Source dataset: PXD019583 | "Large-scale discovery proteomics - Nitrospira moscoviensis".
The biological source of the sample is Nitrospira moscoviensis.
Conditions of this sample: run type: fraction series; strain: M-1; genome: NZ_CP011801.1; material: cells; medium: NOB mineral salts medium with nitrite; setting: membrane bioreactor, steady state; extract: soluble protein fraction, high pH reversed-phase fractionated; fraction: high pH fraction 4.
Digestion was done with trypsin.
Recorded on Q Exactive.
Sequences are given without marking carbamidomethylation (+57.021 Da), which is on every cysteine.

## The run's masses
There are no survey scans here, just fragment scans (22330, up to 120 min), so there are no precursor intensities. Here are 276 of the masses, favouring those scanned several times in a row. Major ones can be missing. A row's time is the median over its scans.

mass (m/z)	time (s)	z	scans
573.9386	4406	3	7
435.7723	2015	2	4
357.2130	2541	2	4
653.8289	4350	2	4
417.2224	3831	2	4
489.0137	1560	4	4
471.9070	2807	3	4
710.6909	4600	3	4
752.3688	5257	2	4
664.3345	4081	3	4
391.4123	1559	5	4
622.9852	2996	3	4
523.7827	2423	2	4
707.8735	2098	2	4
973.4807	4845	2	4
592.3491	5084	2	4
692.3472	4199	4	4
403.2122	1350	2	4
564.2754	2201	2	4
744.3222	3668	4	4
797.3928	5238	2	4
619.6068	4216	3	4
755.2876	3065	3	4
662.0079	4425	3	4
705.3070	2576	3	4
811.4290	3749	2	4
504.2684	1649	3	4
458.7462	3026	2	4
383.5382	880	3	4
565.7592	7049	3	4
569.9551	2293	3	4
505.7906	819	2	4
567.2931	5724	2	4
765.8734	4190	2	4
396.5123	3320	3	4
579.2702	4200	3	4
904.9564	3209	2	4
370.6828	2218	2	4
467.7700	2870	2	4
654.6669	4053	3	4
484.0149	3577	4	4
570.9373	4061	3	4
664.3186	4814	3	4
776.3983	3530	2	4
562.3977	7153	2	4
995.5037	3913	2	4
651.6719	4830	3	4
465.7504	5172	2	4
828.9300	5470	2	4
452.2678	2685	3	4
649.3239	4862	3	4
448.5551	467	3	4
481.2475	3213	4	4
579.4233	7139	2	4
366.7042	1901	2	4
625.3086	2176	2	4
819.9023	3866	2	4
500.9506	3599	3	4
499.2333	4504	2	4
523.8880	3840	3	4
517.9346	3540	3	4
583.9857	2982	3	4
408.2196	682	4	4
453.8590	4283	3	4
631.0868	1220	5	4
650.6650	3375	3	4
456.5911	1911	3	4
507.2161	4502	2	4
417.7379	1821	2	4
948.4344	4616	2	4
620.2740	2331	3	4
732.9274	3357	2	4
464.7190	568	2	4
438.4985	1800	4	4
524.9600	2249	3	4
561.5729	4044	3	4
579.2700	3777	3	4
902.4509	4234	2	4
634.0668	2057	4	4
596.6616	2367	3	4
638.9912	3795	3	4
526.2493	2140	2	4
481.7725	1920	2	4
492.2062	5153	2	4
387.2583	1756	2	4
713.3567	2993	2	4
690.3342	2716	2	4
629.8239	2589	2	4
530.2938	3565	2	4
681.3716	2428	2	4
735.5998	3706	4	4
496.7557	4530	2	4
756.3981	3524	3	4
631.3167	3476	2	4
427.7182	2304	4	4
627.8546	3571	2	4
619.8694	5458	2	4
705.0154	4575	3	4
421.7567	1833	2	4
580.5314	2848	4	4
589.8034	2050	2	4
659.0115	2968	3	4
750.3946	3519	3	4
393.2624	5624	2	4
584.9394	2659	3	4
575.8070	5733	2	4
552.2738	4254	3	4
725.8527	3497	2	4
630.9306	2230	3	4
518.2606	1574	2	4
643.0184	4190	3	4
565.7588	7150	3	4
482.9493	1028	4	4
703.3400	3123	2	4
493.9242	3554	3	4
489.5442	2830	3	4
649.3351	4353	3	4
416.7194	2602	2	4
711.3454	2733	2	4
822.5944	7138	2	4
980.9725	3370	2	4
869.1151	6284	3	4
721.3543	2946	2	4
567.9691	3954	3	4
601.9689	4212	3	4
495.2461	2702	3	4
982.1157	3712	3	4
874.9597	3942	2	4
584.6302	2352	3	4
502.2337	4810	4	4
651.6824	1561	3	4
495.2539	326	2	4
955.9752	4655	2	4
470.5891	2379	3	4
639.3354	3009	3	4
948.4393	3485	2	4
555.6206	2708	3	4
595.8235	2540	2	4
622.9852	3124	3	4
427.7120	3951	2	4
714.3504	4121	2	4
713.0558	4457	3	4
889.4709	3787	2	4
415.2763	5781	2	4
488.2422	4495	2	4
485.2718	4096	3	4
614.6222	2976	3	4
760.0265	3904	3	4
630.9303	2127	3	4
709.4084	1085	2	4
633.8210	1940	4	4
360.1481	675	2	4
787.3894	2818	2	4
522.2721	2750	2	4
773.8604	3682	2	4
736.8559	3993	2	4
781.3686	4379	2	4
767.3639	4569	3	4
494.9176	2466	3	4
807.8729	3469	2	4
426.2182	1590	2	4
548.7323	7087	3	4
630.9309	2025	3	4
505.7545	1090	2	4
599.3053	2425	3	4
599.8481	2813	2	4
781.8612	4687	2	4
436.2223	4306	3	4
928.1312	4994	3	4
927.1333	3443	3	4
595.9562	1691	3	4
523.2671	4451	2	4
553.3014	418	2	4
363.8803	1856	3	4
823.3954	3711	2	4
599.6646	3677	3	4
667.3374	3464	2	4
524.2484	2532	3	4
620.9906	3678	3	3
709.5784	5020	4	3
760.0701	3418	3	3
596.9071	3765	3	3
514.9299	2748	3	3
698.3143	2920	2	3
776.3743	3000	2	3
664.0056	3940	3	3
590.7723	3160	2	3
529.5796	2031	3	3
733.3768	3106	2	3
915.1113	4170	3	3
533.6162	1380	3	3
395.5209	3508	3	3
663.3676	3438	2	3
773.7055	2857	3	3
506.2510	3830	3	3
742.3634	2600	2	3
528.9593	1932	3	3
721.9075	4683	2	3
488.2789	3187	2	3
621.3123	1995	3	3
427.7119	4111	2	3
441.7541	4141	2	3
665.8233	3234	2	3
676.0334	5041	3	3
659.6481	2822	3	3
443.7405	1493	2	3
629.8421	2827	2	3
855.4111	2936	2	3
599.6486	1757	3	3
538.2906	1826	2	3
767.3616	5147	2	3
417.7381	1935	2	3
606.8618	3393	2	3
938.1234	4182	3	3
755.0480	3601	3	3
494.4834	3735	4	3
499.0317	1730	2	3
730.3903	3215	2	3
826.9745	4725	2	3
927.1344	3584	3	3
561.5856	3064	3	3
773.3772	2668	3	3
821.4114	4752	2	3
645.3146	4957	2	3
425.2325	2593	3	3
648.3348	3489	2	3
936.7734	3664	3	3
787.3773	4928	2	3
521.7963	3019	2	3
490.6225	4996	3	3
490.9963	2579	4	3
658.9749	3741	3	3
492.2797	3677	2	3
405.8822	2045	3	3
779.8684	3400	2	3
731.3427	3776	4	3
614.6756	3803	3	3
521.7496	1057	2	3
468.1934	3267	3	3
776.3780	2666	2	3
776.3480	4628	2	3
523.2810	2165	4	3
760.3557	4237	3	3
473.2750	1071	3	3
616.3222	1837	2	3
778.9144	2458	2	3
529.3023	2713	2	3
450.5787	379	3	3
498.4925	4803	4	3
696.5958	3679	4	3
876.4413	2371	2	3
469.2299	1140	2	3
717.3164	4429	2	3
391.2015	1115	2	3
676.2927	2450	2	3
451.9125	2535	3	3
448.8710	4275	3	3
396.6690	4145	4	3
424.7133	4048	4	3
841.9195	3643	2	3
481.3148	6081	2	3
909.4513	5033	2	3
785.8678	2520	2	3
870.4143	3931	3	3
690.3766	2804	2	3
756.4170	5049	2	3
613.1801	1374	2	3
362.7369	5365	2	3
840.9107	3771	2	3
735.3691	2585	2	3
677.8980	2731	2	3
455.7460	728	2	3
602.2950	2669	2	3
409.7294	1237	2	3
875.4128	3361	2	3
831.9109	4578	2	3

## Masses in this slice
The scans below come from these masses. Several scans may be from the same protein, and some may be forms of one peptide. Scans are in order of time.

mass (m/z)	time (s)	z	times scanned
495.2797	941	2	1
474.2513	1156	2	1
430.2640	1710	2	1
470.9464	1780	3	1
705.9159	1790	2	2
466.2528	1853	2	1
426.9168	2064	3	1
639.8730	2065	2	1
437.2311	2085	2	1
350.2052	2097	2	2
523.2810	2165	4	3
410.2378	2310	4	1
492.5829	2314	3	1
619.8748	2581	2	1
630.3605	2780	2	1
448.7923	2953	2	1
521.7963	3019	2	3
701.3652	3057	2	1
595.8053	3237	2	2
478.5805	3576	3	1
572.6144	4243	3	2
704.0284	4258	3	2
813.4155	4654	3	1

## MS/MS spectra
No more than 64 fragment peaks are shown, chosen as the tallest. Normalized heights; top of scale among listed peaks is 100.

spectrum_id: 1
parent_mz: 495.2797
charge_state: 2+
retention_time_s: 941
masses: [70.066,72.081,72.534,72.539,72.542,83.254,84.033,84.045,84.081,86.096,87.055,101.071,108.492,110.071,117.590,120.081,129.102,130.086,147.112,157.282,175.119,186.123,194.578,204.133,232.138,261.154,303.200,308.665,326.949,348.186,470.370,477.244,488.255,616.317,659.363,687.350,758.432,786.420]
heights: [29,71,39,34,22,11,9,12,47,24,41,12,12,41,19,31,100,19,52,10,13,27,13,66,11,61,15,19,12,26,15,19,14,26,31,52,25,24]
Assignment: RLSMQAVGK
Confidence: very strong
Annotated peaks: 147.112 y1, 204.133 y2, 303.200 y3, 488.255 b4, 616.317 b5, 308.665 b5++, 687.350 b6, 786.420 b7, 129.102 y1-H2O, 130.086 y1-NH3, 186.123 y2-H2O, 659.363 a6, 758.432 a7, 72.081 immonium V, 84.045 immonium Q-NH3, 84.081 immonium K-NH3, 86.096 immonium L/I, 101.071 immonium Q

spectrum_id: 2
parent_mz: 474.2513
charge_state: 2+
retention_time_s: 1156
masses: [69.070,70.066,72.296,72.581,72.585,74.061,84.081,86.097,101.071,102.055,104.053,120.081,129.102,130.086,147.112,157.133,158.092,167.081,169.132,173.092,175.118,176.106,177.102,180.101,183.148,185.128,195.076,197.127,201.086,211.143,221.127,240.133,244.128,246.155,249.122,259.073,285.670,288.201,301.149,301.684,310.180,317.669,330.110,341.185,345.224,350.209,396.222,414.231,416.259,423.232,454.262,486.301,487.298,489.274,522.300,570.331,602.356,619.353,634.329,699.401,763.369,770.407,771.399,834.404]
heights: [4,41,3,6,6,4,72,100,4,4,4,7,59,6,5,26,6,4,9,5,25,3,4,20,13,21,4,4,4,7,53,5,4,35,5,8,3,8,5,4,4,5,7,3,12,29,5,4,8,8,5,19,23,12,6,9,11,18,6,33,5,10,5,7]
Assignment: IAEM(ox)AAGIR
Confidence: very strong
Annotated peaks: 175.118 y1, 288.201 y2, 345.224 y3, 416.259 y4, 487.298 y5, 634.329 y6, 317.669 y6++, 763.369 y7, 834.404 y8, 185.128 b2, 158.092 y1-NH3, 570.331 y6-CH4SO, 285.670 y6-CH4SO++, 770.407 y8-CH4SO, 157.133 a2, 86.097 immonium L/I, 102.055 immonium E, 104.053 immonium M
Further peaks fit a co-eluting peptide: KGDKLEKPVTFR, charge 3, m/z 473.28; its peaks: 301.149 b3, 423.232 y3, 522.300 y4, 619.353 y5

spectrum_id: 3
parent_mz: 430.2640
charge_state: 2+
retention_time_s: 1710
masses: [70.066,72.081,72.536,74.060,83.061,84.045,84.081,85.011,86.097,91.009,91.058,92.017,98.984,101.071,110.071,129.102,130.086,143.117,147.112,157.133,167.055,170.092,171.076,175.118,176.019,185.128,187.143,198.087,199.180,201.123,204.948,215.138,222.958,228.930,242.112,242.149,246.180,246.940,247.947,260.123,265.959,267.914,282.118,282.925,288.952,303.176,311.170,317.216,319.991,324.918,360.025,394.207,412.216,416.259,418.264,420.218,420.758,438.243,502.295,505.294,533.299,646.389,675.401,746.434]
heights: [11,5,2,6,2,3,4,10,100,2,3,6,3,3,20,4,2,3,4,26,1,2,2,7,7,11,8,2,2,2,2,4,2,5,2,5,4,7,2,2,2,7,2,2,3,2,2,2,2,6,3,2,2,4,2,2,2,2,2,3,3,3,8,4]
Assignment: LAGLSTAVK
Confidence: very strong
Annotated peaks: 147.112 y1, 246.180 y2, 317.216 y3, 418.264 y4, 505.294 y5, 675.401 y7, 746.434 y8, 185.128 b2, 242.149 b3, 129.102 y1-H2O, 130.086 y1-NH3, 201.123 y4-NH3++, 157.133 a2, 242.112 int. STA-H2O, 260.123 int. STA, 72.081 immonium V, 74.060 immonium T, 84.081 immonium K-NH3, 86.097 immonium L/I

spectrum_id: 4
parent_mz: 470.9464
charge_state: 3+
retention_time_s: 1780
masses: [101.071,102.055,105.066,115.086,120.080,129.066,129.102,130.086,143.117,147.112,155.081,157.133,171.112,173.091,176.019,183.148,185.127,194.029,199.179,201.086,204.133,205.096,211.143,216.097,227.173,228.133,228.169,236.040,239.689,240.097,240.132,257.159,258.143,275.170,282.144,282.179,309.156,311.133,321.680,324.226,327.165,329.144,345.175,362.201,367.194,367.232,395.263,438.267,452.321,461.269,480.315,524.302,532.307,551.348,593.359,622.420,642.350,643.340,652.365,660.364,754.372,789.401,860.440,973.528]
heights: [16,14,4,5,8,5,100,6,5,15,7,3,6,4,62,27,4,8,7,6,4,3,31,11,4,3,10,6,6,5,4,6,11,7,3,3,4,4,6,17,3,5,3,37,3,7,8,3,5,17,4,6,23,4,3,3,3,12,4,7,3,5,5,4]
Assignment: VKPLLAEQAVSQK
Confidence: very strong
Annotated peaks: 147.112 y1, 275.170 y2, 362.201 y3, 461.269 y4, 532.307 y5, 660.364 y6, 789.401 y7, 860.440 y8, 973.528 y9, 228.169 b2, 622.420 b6, 129.102 y1-H2O, 130.086 y1-NH3, 257.159 y2-H2O, 258.143 y2-NH3, 345.175 y3-NH3, 173.091 y3-NH3++, 642.350 y6-H2O, 643.340 y6-NH3, 321.680 y6-H2O++, 211.143 b2-NH3, 367.232 b7-H2O++, 311.133 int. AEQ-H2O, 324.226 int. PLL, 329.144 int. AEQ, 395.263 int. PLLA, 452.321 int. KPLL, 524.302 int. PLLAE, 652.365 int. PLLAEQ, 101.071 immonium Q, 102.055 immonium E

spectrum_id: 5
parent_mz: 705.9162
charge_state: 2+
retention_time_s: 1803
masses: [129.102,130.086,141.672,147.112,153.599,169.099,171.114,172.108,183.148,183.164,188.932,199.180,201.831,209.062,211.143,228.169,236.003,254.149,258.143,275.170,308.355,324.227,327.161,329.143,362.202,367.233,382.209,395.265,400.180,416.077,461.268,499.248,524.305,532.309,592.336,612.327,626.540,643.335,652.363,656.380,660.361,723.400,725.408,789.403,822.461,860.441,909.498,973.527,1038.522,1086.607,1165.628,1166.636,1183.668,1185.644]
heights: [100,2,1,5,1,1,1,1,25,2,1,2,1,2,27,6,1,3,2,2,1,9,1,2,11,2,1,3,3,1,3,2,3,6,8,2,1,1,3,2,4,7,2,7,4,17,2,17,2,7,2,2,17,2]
The same neutral mass as scan 4, at another charge and at about the same time. Recurring here: that scan's y2, y3, y4, y5, y6, y7, y8 and y9.
Assignment: VKPLLAEQAVSQK
Confidence: very strong
Annotated peaks: 147.112 y1, 275.170 y2, 362.202 y3, 461.268 y4, 532.309 y5, 660.361 y6, 789.403 y7, 860.441 y8, 973.527 y9, 1086.607 y10, 1183.668 y11, 592.336 y11++, 656.380 y12++, 228.169 b2, 129.102 y1-H2O, 130.086 y1-NH3, 258.143 y2-NH3, 643.335 y6-NH3, 1166.636 y11-NH3, 211.143 b2-NH3, 367.233 b7-H2O++, 171.114 int. AV, 324.227 int. PLL, 329.143 int. AEQ, 395.265 int. PLLA, 400.180 int. AEQA, 524.305 int. PLLAE, 652.363 int. PLLAEQ

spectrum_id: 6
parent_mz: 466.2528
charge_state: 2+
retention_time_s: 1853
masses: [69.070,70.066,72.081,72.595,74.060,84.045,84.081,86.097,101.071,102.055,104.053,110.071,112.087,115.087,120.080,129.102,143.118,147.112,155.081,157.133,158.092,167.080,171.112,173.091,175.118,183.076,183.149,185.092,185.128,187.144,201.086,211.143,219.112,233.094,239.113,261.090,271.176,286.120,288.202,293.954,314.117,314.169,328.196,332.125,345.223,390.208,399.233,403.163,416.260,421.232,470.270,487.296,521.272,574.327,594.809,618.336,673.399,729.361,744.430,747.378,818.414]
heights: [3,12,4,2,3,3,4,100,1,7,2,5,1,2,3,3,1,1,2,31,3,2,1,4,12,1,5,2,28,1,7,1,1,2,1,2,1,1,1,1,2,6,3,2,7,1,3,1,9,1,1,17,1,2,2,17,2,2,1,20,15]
Against scan 2, this peptide measures about 16.00 Da lighter. Shared peaks include scan 2's b2, y1, y2, y3, y4 and y5. Moved by the same mass: that scan's y6 to 618.336, y7 to 747.378, y8 to 818.414.
Assignment: IAEMAAGIR
Confidence: very strong
Annotated peaks: 175.118 y1, 288.202 y2, 345.223 y3, 416.260 y4, 487.296 y5, 618.336 y6, 747.378 y7, 818.414 y8, 185.128 b2, 314.169 b3, 158.092 y1-NH3, 271.176 y2-NH3, 328.196 y3-NH3, 399.233 y4-NH3, 470.270 y5-NH3, 729.361 y7-H2O, 157.133 a2, 143.118 int. GI-CO, 171.112 int. GI, 173.091 int. AE-CO, 183.076 int. AE-H2O, 201.086 int. AE, 233.094 int. EM-CO, 261.090 int. EM, 314.117 int. AEM-H2O, 332.125 int. AEM, 403.163 int. AEMA, 84.045 immonium E-H2O, 86.097 immonium L/I, 102.055 immonium E, 104.053 immonium M, 112.087 immonium R-NH3

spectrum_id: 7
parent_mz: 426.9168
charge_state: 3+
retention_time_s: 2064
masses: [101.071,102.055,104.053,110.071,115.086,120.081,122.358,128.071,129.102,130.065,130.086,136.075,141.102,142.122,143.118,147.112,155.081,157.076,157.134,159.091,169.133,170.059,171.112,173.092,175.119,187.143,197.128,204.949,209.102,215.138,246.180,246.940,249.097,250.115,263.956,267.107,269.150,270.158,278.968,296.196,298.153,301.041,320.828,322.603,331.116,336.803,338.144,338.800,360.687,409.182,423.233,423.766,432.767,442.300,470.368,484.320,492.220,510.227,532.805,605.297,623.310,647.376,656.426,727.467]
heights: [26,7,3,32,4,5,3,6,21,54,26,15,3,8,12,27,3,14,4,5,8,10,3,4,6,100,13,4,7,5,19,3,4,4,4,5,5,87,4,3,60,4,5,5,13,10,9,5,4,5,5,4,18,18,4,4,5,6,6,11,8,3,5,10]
Assignment: TIAEHATIPVVK
Confidence: very strong
Annotated peaks: 147.112 y1, 246.180 y2, 442.300 y4, 656.426 y6, 727.467 y7, 432.767 y8++, 532.805 y10++, 215.138 b2, 623.310 b6, 129.102 y1-H2O, 130.086 y1-NH3, 197.128 b2-H2O, 605.297 b6-H2O, 187.143 a2, 296.196 int. PVV, 338.144 int. AEH, 409.182 int. AEHA, 423.233 int. HATI, 102.055 immonium E, 110.071 immonium H

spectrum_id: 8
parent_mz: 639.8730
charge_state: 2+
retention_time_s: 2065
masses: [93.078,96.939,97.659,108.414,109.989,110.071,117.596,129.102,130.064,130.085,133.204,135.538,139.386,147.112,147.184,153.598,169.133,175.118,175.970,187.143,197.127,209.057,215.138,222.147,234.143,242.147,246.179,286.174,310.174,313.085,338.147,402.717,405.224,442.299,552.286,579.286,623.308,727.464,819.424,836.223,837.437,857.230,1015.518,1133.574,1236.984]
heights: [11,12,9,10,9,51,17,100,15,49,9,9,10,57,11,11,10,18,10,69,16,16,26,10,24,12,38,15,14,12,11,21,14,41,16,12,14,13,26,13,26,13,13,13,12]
The same neutral mass as scan 7, at another charge and at about the same time. The peaks in common include scan 7's b2, b6, y1, y2, y4 and y7.
Assignment: TIAEHATIPVVK
Confidence: very strong
Annotated peaks: 147.112 y1, 246.179 y2, 442.299 y4, 727.464 y7, 215.138 b2, 286.174 b3, 623.308 b6, 837.437 b8, 129.102 y1-H2O, 130.085 y1-NH3, 197.127 b2-H2O, 819.424 b8-H2O, 187.143 a2, 110.071 immonium H

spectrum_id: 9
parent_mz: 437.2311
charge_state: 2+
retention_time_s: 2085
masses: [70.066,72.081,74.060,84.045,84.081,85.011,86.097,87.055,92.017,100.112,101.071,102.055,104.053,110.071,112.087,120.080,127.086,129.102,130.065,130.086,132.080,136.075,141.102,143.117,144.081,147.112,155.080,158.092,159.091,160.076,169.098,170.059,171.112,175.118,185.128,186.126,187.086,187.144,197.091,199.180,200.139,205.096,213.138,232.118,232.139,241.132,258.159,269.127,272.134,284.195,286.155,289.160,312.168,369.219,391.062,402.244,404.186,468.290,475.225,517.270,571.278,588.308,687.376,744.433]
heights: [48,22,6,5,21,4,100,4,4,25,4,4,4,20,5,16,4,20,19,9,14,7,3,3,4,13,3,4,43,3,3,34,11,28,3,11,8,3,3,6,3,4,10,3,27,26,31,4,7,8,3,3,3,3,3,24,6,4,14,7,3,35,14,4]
Assignment: WVADLNR
Confidence: very strong
Annotated peaks: 175.118 y1, 289.160 y2, 402.244 y3, 517.270 y4, 588.308 y5, 687.376 y6, 286.155 b2, 158.092 y1-NH3, 272.134 y2-NH3, 571.278 y5-NH3, 258.159 a2, 143.117 int. VA-CO, 171.112 int. VA, 72.081 immonium V, 86.097 immonium L/I, 87.055 immonium N, 112.087 immonium R-NH3, 159.091 immonium W

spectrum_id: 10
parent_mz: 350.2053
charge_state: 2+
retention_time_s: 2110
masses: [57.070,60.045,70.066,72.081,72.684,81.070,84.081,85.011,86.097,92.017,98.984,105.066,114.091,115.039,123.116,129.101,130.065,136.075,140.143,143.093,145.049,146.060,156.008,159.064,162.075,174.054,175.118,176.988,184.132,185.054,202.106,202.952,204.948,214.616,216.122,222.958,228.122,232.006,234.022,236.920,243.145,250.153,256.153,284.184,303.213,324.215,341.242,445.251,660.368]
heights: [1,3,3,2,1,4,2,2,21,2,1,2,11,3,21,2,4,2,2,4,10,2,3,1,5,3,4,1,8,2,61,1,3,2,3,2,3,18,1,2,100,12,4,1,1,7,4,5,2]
Assignment: TVSAPPK
Confidence: very weak
Annotated peaks: 129.101 y1-H2O, 60.045 immonium S, 70.066 immonium P, 72.081 immonium V, 84.081 immonium K-NH3

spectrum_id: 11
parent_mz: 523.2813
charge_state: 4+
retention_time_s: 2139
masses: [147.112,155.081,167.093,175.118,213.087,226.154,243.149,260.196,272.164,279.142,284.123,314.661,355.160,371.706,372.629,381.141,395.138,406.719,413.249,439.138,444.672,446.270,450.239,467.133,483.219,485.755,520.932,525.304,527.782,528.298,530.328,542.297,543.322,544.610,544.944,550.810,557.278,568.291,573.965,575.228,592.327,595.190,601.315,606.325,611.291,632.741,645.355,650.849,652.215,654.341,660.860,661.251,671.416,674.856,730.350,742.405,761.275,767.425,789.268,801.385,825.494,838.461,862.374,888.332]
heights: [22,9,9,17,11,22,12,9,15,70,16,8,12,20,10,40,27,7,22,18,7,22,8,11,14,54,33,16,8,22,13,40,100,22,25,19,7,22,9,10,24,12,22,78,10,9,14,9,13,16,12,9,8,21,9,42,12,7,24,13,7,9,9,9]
Assignment: RREDAIATGLQHPDAAQLK
Confidence: very strong
Annotated peaks: 147.112 y1, 260.196 y2, 530.328 y5, 645.355 y6, 742.405 y7, 371.706 y7++, 767.425 y15++, 557.278 b4, 279.142 b4++, 314.661 b5++, 406.719 b7++, 485.755 b9++, 542.297 b10++, 606.325 b11++, 674.856 b12++, 450.239 b12+++, 520.932 b14+++, 544.610 b15+++, 568.291 b16+++, 611.291 b5-NH3, 213.087 int. PD, 284.123 int. PDA, 355.160 int. PDAA, 483.219 int. PDAAQ, 544.944 b15+++ 13C

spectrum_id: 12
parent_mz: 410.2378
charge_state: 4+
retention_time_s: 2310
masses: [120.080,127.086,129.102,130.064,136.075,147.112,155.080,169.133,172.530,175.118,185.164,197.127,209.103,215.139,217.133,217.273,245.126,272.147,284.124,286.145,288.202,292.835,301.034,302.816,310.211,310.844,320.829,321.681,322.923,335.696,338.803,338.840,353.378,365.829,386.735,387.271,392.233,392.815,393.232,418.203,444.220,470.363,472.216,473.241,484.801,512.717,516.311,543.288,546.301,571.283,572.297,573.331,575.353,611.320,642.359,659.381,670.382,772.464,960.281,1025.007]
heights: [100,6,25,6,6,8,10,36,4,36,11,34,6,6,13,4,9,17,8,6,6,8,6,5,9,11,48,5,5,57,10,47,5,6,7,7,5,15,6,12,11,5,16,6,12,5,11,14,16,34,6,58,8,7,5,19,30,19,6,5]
Assignment: ADREVVPVLLKQDR
Confidence: very strong
Annotated peaks: 175.118 y1, 418.203 y3, 546.301 y4, 659.381 y5, 772.464 y6, 386.735 y6++, 484.801 y8++, 472.216 b4, 571.283 b5, 286.145 b5++, 642.359 y5-NH3, 321.681 y5-NH3++, 575.353 y10-NH3++, 444.220 a4, 543.288 a5, 310.211 int. PVL

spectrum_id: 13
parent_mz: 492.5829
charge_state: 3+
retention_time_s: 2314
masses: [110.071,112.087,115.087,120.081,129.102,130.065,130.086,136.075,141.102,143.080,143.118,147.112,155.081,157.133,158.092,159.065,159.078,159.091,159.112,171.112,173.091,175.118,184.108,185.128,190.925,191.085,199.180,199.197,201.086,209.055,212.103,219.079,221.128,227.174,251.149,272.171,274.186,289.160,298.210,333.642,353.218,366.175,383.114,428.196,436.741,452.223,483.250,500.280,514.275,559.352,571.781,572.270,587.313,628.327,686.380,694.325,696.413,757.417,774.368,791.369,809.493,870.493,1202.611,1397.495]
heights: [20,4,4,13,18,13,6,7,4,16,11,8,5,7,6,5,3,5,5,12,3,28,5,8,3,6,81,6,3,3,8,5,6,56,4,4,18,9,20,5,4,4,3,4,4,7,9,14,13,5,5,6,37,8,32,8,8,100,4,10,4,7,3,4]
Assignment: KAGEWIPNQYGGR
Confidence: strong
Annotated peaks: 175.118 y1, 289.160 y3, 452.223 y4, 694.325 y6, 791.369 y7, 158.092 y1-NH3, 112.087 immonium R-NH3, 136.075 immonium Y, 159.091 immonium W
Further peaks fit a co-eluting peptide: LLAVSPEVR, charge 2, m/z 492.30; its peaks: 227.174 b2, 274.186 y2, 298.210 b3, 500.280 y4, 587.313 y5, 686.380 y6, 757.417 y7

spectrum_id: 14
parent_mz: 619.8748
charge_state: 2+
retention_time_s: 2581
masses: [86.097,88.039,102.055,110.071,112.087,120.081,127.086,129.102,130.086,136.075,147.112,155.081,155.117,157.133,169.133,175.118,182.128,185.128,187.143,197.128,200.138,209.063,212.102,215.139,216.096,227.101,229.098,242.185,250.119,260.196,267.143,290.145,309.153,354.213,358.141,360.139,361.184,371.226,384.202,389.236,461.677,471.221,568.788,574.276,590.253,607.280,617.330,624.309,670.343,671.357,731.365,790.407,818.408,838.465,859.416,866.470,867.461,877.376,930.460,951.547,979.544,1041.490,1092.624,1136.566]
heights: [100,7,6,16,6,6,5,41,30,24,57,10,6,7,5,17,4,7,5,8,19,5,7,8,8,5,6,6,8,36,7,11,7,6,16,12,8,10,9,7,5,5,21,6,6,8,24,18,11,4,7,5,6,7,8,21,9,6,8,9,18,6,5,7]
Assignment: ADREVVPVLLK
Confidence: very strong
Annotated peaks: 147.112 y1, 260.196 y2, 670.343 b6, 384.202 b7++, 866.470 b8, 979.544 b9, 1092.624 b10, 129.102 y1-H2O, 130.086 y1-NH3, 242.185 y2-H2O, 838.465 a8, 951.547 a9, 86.097 immonium L/I, 88.039 immonium D, 102.055 immonium E, 112.087 immonium R-NH3

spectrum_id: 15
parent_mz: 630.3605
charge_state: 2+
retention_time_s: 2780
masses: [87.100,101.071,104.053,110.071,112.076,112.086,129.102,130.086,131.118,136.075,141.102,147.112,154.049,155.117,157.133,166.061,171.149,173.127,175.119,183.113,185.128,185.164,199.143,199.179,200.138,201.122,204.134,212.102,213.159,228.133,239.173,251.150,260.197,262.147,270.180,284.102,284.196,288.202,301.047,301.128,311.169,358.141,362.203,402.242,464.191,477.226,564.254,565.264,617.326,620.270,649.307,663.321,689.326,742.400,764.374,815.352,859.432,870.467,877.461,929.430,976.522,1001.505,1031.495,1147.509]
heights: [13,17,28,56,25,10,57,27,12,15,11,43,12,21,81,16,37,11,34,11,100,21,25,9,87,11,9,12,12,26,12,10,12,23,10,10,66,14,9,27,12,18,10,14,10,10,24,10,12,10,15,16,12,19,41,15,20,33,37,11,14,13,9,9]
Assignment: AIVVLTVSNTDK
Confidence: very strong
Annotated peaks: 147.112 y1, 477.226 y4, 564.254 y5, 663.321 y6, 764.374 y7, 877.461 y8, 976.522 y9, 185.128 b2, 284.196 b3, 129.102 y1-H2O, 130.086 y1-NH3, 859.432 y8-H2O, 157.133 a2

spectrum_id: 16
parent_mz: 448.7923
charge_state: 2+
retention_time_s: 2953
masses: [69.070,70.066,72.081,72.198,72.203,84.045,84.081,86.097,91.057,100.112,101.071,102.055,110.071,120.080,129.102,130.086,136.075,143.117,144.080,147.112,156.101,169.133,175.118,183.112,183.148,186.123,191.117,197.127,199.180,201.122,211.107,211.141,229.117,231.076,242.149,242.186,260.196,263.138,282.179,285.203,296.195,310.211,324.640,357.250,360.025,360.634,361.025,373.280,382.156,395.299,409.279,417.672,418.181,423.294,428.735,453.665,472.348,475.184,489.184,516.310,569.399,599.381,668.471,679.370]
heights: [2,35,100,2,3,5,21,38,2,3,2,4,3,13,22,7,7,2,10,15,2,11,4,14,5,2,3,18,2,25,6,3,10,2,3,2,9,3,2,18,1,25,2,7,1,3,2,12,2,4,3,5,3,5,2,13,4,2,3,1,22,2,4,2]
Assignment: EVVPVLLK
Confidence: very strong
Annotated peaks: 147.112 y1, 260.196 y2, 373.280 y3, 472.348 y4, 569.399 y5, 285.203 y5++, 668.471 y6, 229.117 b2, 129.102 y1-H2O, 130.086 y1-NH3, 242.186 y2-H2O, 211.107 b2-H2O, 102.055 a1, 201.122 a2, 169.133 int. VP-CO, 197.127 int. VP, 296.195 int. VVP, 310.211 int. PVL, 409.279 int. VPVL, 423.294 int. PVLL, 70.066 immonium P, 72.081 immonium V, 84.045 immonium E-H2O, 84.081 immonium K-NH3, 86.097 immonium L/I

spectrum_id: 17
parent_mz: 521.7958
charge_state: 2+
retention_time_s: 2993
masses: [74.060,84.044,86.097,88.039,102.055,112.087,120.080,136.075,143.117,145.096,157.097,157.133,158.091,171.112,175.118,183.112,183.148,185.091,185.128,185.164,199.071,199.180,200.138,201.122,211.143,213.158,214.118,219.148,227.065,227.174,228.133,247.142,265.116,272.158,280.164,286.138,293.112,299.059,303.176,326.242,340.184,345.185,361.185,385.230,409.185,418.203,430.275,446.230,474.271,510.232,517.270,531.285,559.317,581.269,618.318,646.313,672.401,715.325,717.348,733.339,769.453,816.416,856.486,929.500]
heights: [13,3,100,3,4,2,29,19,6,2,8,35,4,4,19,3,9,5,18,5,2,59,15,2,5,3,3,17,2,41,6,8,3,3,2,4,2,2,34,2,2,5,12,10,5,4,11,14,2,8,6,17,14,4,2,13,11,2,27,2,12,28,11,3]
Assignment: LLVADLDGAR
Confidence: very strong
Annotated peaks: 175.118 y1, 303.176 y3, 418.203 y4, 531.285 y5, 646.313 y6, 717.348 y7, 816.416 y8, 929.500 y9, 227.174 b2, 326.242 b3, 158.091 y1-NH3, 199.180 a2, 143.117 int. VA-CO, 171.112 int. VA, 185.164 int. LV-CO, 213.158 int. LV, 286.138 int. VAD, 86.097 immonium L/I, 88.039 immonium D, 112.087 immonium R-NH3
Further peaks fit a co-eluting peptide: AISPLEAAIR, charge 2, m/z 520.81; its peaks: 185.128 b2, 272.158 b3, 430.275 y4, 559.317 y5, 672.401 y6, 769.453 y7, 856.486 y8

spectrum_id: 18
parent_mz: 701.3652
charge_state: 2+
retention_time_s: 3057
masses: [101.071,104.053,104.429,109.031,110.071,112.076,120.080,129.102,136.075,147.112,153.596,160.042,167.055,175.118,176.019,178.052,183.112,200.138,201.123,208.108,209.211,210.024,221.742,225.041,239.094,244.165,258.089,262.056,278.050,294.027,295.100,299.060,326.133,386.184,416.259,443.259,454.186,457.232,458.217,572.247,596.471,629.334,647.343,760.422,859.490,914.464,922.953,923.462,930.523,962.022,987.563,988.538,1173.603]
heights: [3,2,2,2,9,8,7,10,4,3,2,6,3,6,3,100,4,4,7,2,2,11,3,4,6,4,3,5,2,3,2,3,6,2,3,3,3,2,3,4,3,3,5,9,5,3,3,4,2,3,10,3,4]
Assignment: EVDAGAVLVNASTR
Confidence: very strong
Annotated peaks: 175.118 y1, 647.343 y6, 760.422 y7, 859.490 y8, 930.523 y9, 987.563 y10, 1173.603 y12, 629.334 y6-H2O, 326.133 b3-H2O, 454.186 b5-H2O, 201.123 a2

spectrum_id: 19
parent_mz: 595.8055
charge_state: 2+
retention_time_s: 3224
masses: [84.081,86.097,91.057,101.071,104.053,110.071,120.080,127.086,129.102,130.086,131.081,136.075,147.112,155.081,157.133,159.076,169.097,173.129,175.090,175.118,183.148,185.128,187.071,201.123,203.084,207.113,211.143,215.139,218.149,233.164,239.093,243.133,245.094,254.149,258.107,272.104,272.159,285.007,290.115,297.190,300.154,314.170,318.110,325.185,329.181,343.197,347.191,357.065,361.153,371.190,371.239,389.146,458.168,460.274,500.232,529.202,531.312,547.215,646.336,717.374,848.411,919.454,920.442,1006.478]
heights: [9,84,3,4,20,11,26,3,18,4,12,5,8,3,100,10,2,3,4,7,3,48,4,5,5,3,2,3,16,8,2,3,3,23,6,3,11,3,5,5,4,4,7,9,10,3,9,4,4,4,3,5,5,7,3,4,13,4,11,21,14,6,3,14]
Assignment: ALSAMADALEAK
Confidence: very strong
Annotated peaks: 147.112 y1, 218.149 y2, 347.191 y3, 460.274 y4, 531.312 y5, 646.336 y6, 717.374 y7, 848.411 y8, 919.454 y9, 1006.478 y10, 185.128 b2, 272.159 b3, 343.197 b4, 129.102 y1-H2O, 130.086 y1-NH3, 201.123 y2-NH3, 329.181 y3-H2O, 254.149 b3-H2O, 325.185 b4-H2O, 157.133 a2, 131.081 int. SA-CO, 159.076 int. SA, 175.090 int. AM-CO, 187.071 int. AD, 203.084 int. AM, 215.139 int. LE-CO, 243.133 int. LE, 258.107 int. ADA, 272.104 int. SAM-H2O, 290.115 int. SAM, 300.154 int. DAL, 314.170 int. ALE, 318.110 int. MAD, 361.153 int. SAMA, 371.190 int. ADAL, 389.146 int. AMAD, 84.081 immonium K-NH3, 86.097 immonium L/I, 104.053 immonium M

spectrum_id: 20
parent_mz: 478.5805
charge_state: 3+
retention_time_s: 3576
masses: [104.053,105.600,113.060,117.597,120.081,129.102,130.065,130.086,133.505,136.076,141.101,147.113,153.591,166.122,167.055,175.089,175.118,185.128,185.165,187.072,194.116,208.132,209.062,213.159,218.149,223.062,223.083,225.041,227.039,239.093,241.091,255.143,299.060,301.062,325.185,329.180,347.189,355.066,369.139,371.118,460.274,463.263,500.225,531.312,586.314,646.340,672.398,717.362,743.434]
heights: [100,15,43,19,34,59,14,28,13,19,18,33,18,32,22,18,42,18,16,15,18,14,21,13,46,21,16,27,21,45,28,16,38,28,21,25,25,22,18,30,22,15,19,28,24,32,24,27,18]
Relative to scan 19, the neutral mass is about 243.12 Da heavier. The peaks in common include scan 19's y1, y2, y3, y4, y5 and y6. Shifted by that mass: that scan's b4 to 586.314 (b6 here).
Assignment: DKALSAMADALEAK
Confidence: very strong
Annotated peaks: 147.113 y1, 218.149 y2, 347.189 y3, 460.274 y4, 531.312 y5, 646.340 y6, 586.314 b6, 717.362 b7, 129.102 y1-H2O, 130.086 y1-NH3, 329.180 y3-H2O, 104.053 immonium M

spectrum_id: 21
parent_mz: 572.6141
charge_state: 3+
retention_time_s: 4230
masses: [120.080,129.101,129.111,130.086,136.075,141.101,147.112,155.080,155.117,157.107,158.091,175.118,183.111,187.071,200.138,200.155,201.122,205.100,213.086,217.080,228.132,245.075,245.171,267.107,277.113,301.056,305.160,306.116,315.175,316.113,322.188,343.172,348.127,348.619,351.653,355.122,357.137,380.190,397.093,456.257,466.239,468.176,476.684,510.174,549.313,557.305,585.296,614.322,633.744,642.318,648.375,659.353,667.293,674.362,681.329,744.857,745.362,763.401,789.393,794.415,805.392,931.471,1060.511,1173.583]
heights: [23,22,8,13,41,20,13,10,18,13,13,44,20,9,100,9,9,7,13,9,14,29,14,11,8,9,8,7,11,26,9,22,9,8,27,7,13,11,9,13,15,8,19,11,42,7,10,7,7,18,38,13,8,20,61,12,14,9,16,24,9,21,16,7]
Assignment: NIDEALEHIAQYGSR
Confidence: very strong
Annotated peaks: 175.118 y1, 681.329 y6, 794.415 y7, 931.471 y8, 466.239 y8++, 1060.511 y9, 744.857 y13++, 228.132 b2, 157.107 y1-H2O, 158.091 y1-NH3, 200.138 a2, 316.113 int. DEA, 322.188 int. HIA, 380.190 int. LEH, 136.075 immonium Y, 745.362 y13++ 13C

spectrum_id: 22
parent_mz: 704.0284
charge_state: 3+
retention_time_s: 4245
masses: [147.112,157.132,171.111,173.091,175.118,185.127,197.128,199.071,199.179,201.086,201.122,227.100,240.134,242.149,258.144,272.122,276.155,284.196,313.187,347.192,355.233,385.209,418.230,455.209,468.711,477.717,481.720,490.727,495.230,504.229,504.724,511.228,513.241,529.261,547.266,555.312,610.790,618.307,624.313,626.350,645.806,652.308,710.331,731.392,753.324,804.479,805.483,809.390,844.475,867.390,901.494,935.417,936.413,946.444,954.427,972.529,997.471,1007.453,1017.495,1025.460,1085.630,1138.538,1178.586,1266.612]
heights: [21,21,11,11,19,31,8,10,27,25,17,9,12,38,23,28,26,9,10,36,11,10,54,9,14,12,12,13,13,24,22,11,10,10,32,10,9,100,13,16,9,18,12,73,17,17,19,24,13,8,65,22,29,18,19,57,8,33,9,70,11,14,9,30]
Assignment: GGSEAIHSNTAIAGILAEAAEK
Confidence: very strong
Annotated peaks: 147.112 y1, 276.155 y2, 347.192 y3, 418.230 y4, 547.266 y5, 618.307 y6, 731.392 y7, 844.475 y8, 901.494 y9, 972.529 y10, 1085.630 y11, 652.308 b7, 954.427 b10, 477.717 b10++, 1025.460 b11, 513.241 b11++, 1138.538 b12, 1266.612 b14, 258.144 y2-H2O, 529.261 y5-H2O, 936.413 b10-H2O, 468.711 b10-H2O++, 1007.453 b11-H2O, 504.229 b11-H2O++, 504.724 b11-NH3++, 997.471 a11, 157.132 int. AI-CO, 171.111 int. GI, 173.091 int. TA, 185.127 int. AI, 201.086 int. EA, 242.149 int. IAG, 272.122 int. AEA, 284.196 int. GIL, 313.187 int. AIAG, 355.233 int. IAGI, 385.209 int. LAEA

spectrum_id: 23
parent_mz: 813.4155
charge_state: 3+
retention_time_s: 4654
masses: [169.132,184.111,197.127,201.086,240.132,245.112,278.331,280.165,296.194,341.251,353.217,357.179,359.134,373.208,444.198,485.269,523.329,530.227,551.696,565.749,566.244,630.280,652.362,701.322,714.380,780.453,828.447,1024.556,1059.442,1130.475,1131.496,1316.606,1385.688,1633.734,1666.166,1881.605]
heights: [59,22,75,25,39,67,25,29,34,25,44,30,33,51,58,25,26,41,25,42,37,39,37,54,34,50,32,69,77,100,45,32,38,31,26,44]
Assignment: RNTEEAWGDALAVPVVGVAEKPE isolated at M+1
Confidence: strong
Annotated peaks: 245.112 y2, 373.208 y3, 828.447 y8, 1024.556 y10, 630.280 b5, 701.322 b6, 444.198 b7++, 1059.442 b9, 530.227 b9++, 1130.475 b10, 565.749 b10++, 169.132 int. VP-CO, 197.127 int. VP, 201.086 int. EA, 296.194 int. VPV, 353.217 int. PVVG, 359.134 int. WGD

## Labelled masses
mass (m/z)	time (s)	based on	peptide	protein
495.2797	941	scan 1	RLSMQAVGK	DNA2/NAM7 helicase helicase domain-containing protein (A0A0K2G6J9)
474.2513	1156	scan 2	IAEM(ox)AAGIR	proA
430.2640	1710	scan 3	LAGLSTAVK	proA
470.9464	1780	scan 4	VKPLLAEQAVSQK	RND efflux system, membrane fusion protein (A0A0K2G6A9)
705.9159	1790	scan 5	VKPLLAEQAVSQK	RND efflux system, membrane fusion protein (A0A0K2G6A9)
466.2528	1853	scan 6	IAEMAAGIR	proA
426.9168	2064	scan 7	TIAEHATIPVVK	proA
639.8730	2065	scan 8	TIAEHATIPVVK	proA
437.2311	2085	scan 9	WVADLNR	glgB
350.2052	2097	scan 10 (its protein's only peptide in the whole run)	TVSAPPK (only a guess)	Flagellar biosynthesis protein FlhF (A0A0K2GCC7), if the peptide is right (rests on one peptide)
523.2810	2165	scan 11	RREDAIATGLQHPDAAQLK	RND efflux system, membrane fusion protein (A0A0K2G6A9)
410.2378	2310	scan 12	ADREVVPVLLKQDR	proA
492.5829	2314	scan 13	KAGEWIPNQYGGR	glgB
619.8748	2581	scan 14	ADREVVPVLLK	proA
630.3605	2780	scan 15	AIVVLTVSNTDK	ACT domain-containing protein (A0A0K2GCP3)
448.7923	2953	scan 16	EVVPVLLK	proA
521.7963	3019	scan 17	LLVADLDGAR	ACT domain-containing protein (A0A0K2GCP3)
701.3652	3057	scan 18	EVDAGAVLVNASTR	proA
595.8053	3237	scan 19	ALSAMADALEAK	proA
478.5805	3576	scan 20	DKALSAMADALEAK	proA
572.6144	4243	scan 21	NIDEALEHIAQYGSR	proA
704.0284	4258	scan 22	GGSEAIHSNTAIAGILAEAAEK	proA
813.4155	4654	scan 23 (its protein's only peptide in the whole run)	RNTEEAWGDALAVPVVGVAEKPE isolated at M+1	Cytochrome bd oxidase, subunit I (A0A0K2GEL5) (rests on one peptide)

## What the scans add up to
- Scans 2, 3, 6, 7, 8, 12, 14, 16, 18, 19, 20, 21 and 22: 11 peptides of Gamma-glutamyl phosphate reductase (proA, A0A0K2GFW8). These scans cover residues 40-62, 97-105, 168-189, 203-216, 232-243, 345-359 and 378-391 of its 437 residues.
- Scans 4, 5 and 11: 2 peptides of RND efflux system, membrane fusion protein (NITMOv2_0024, A0A0K2G6A9). These scans cover residues 134-146 and 230-248 of its 415 residues.
- Scans 9 and 13: 2 peptides of 1,4-alpha-glucan branching enzyme GlgB (glgB, A0A0K2GH17). These scans cover residues 335-347 and 517-523 of its 645 residues.
- Scans 15 and 17: 2 peptides of ACT domain-containing protein (NITMOv2_2302, A0A0K2GCP3). These scans cover residues 48-57 and 112-123 of its 136 residues.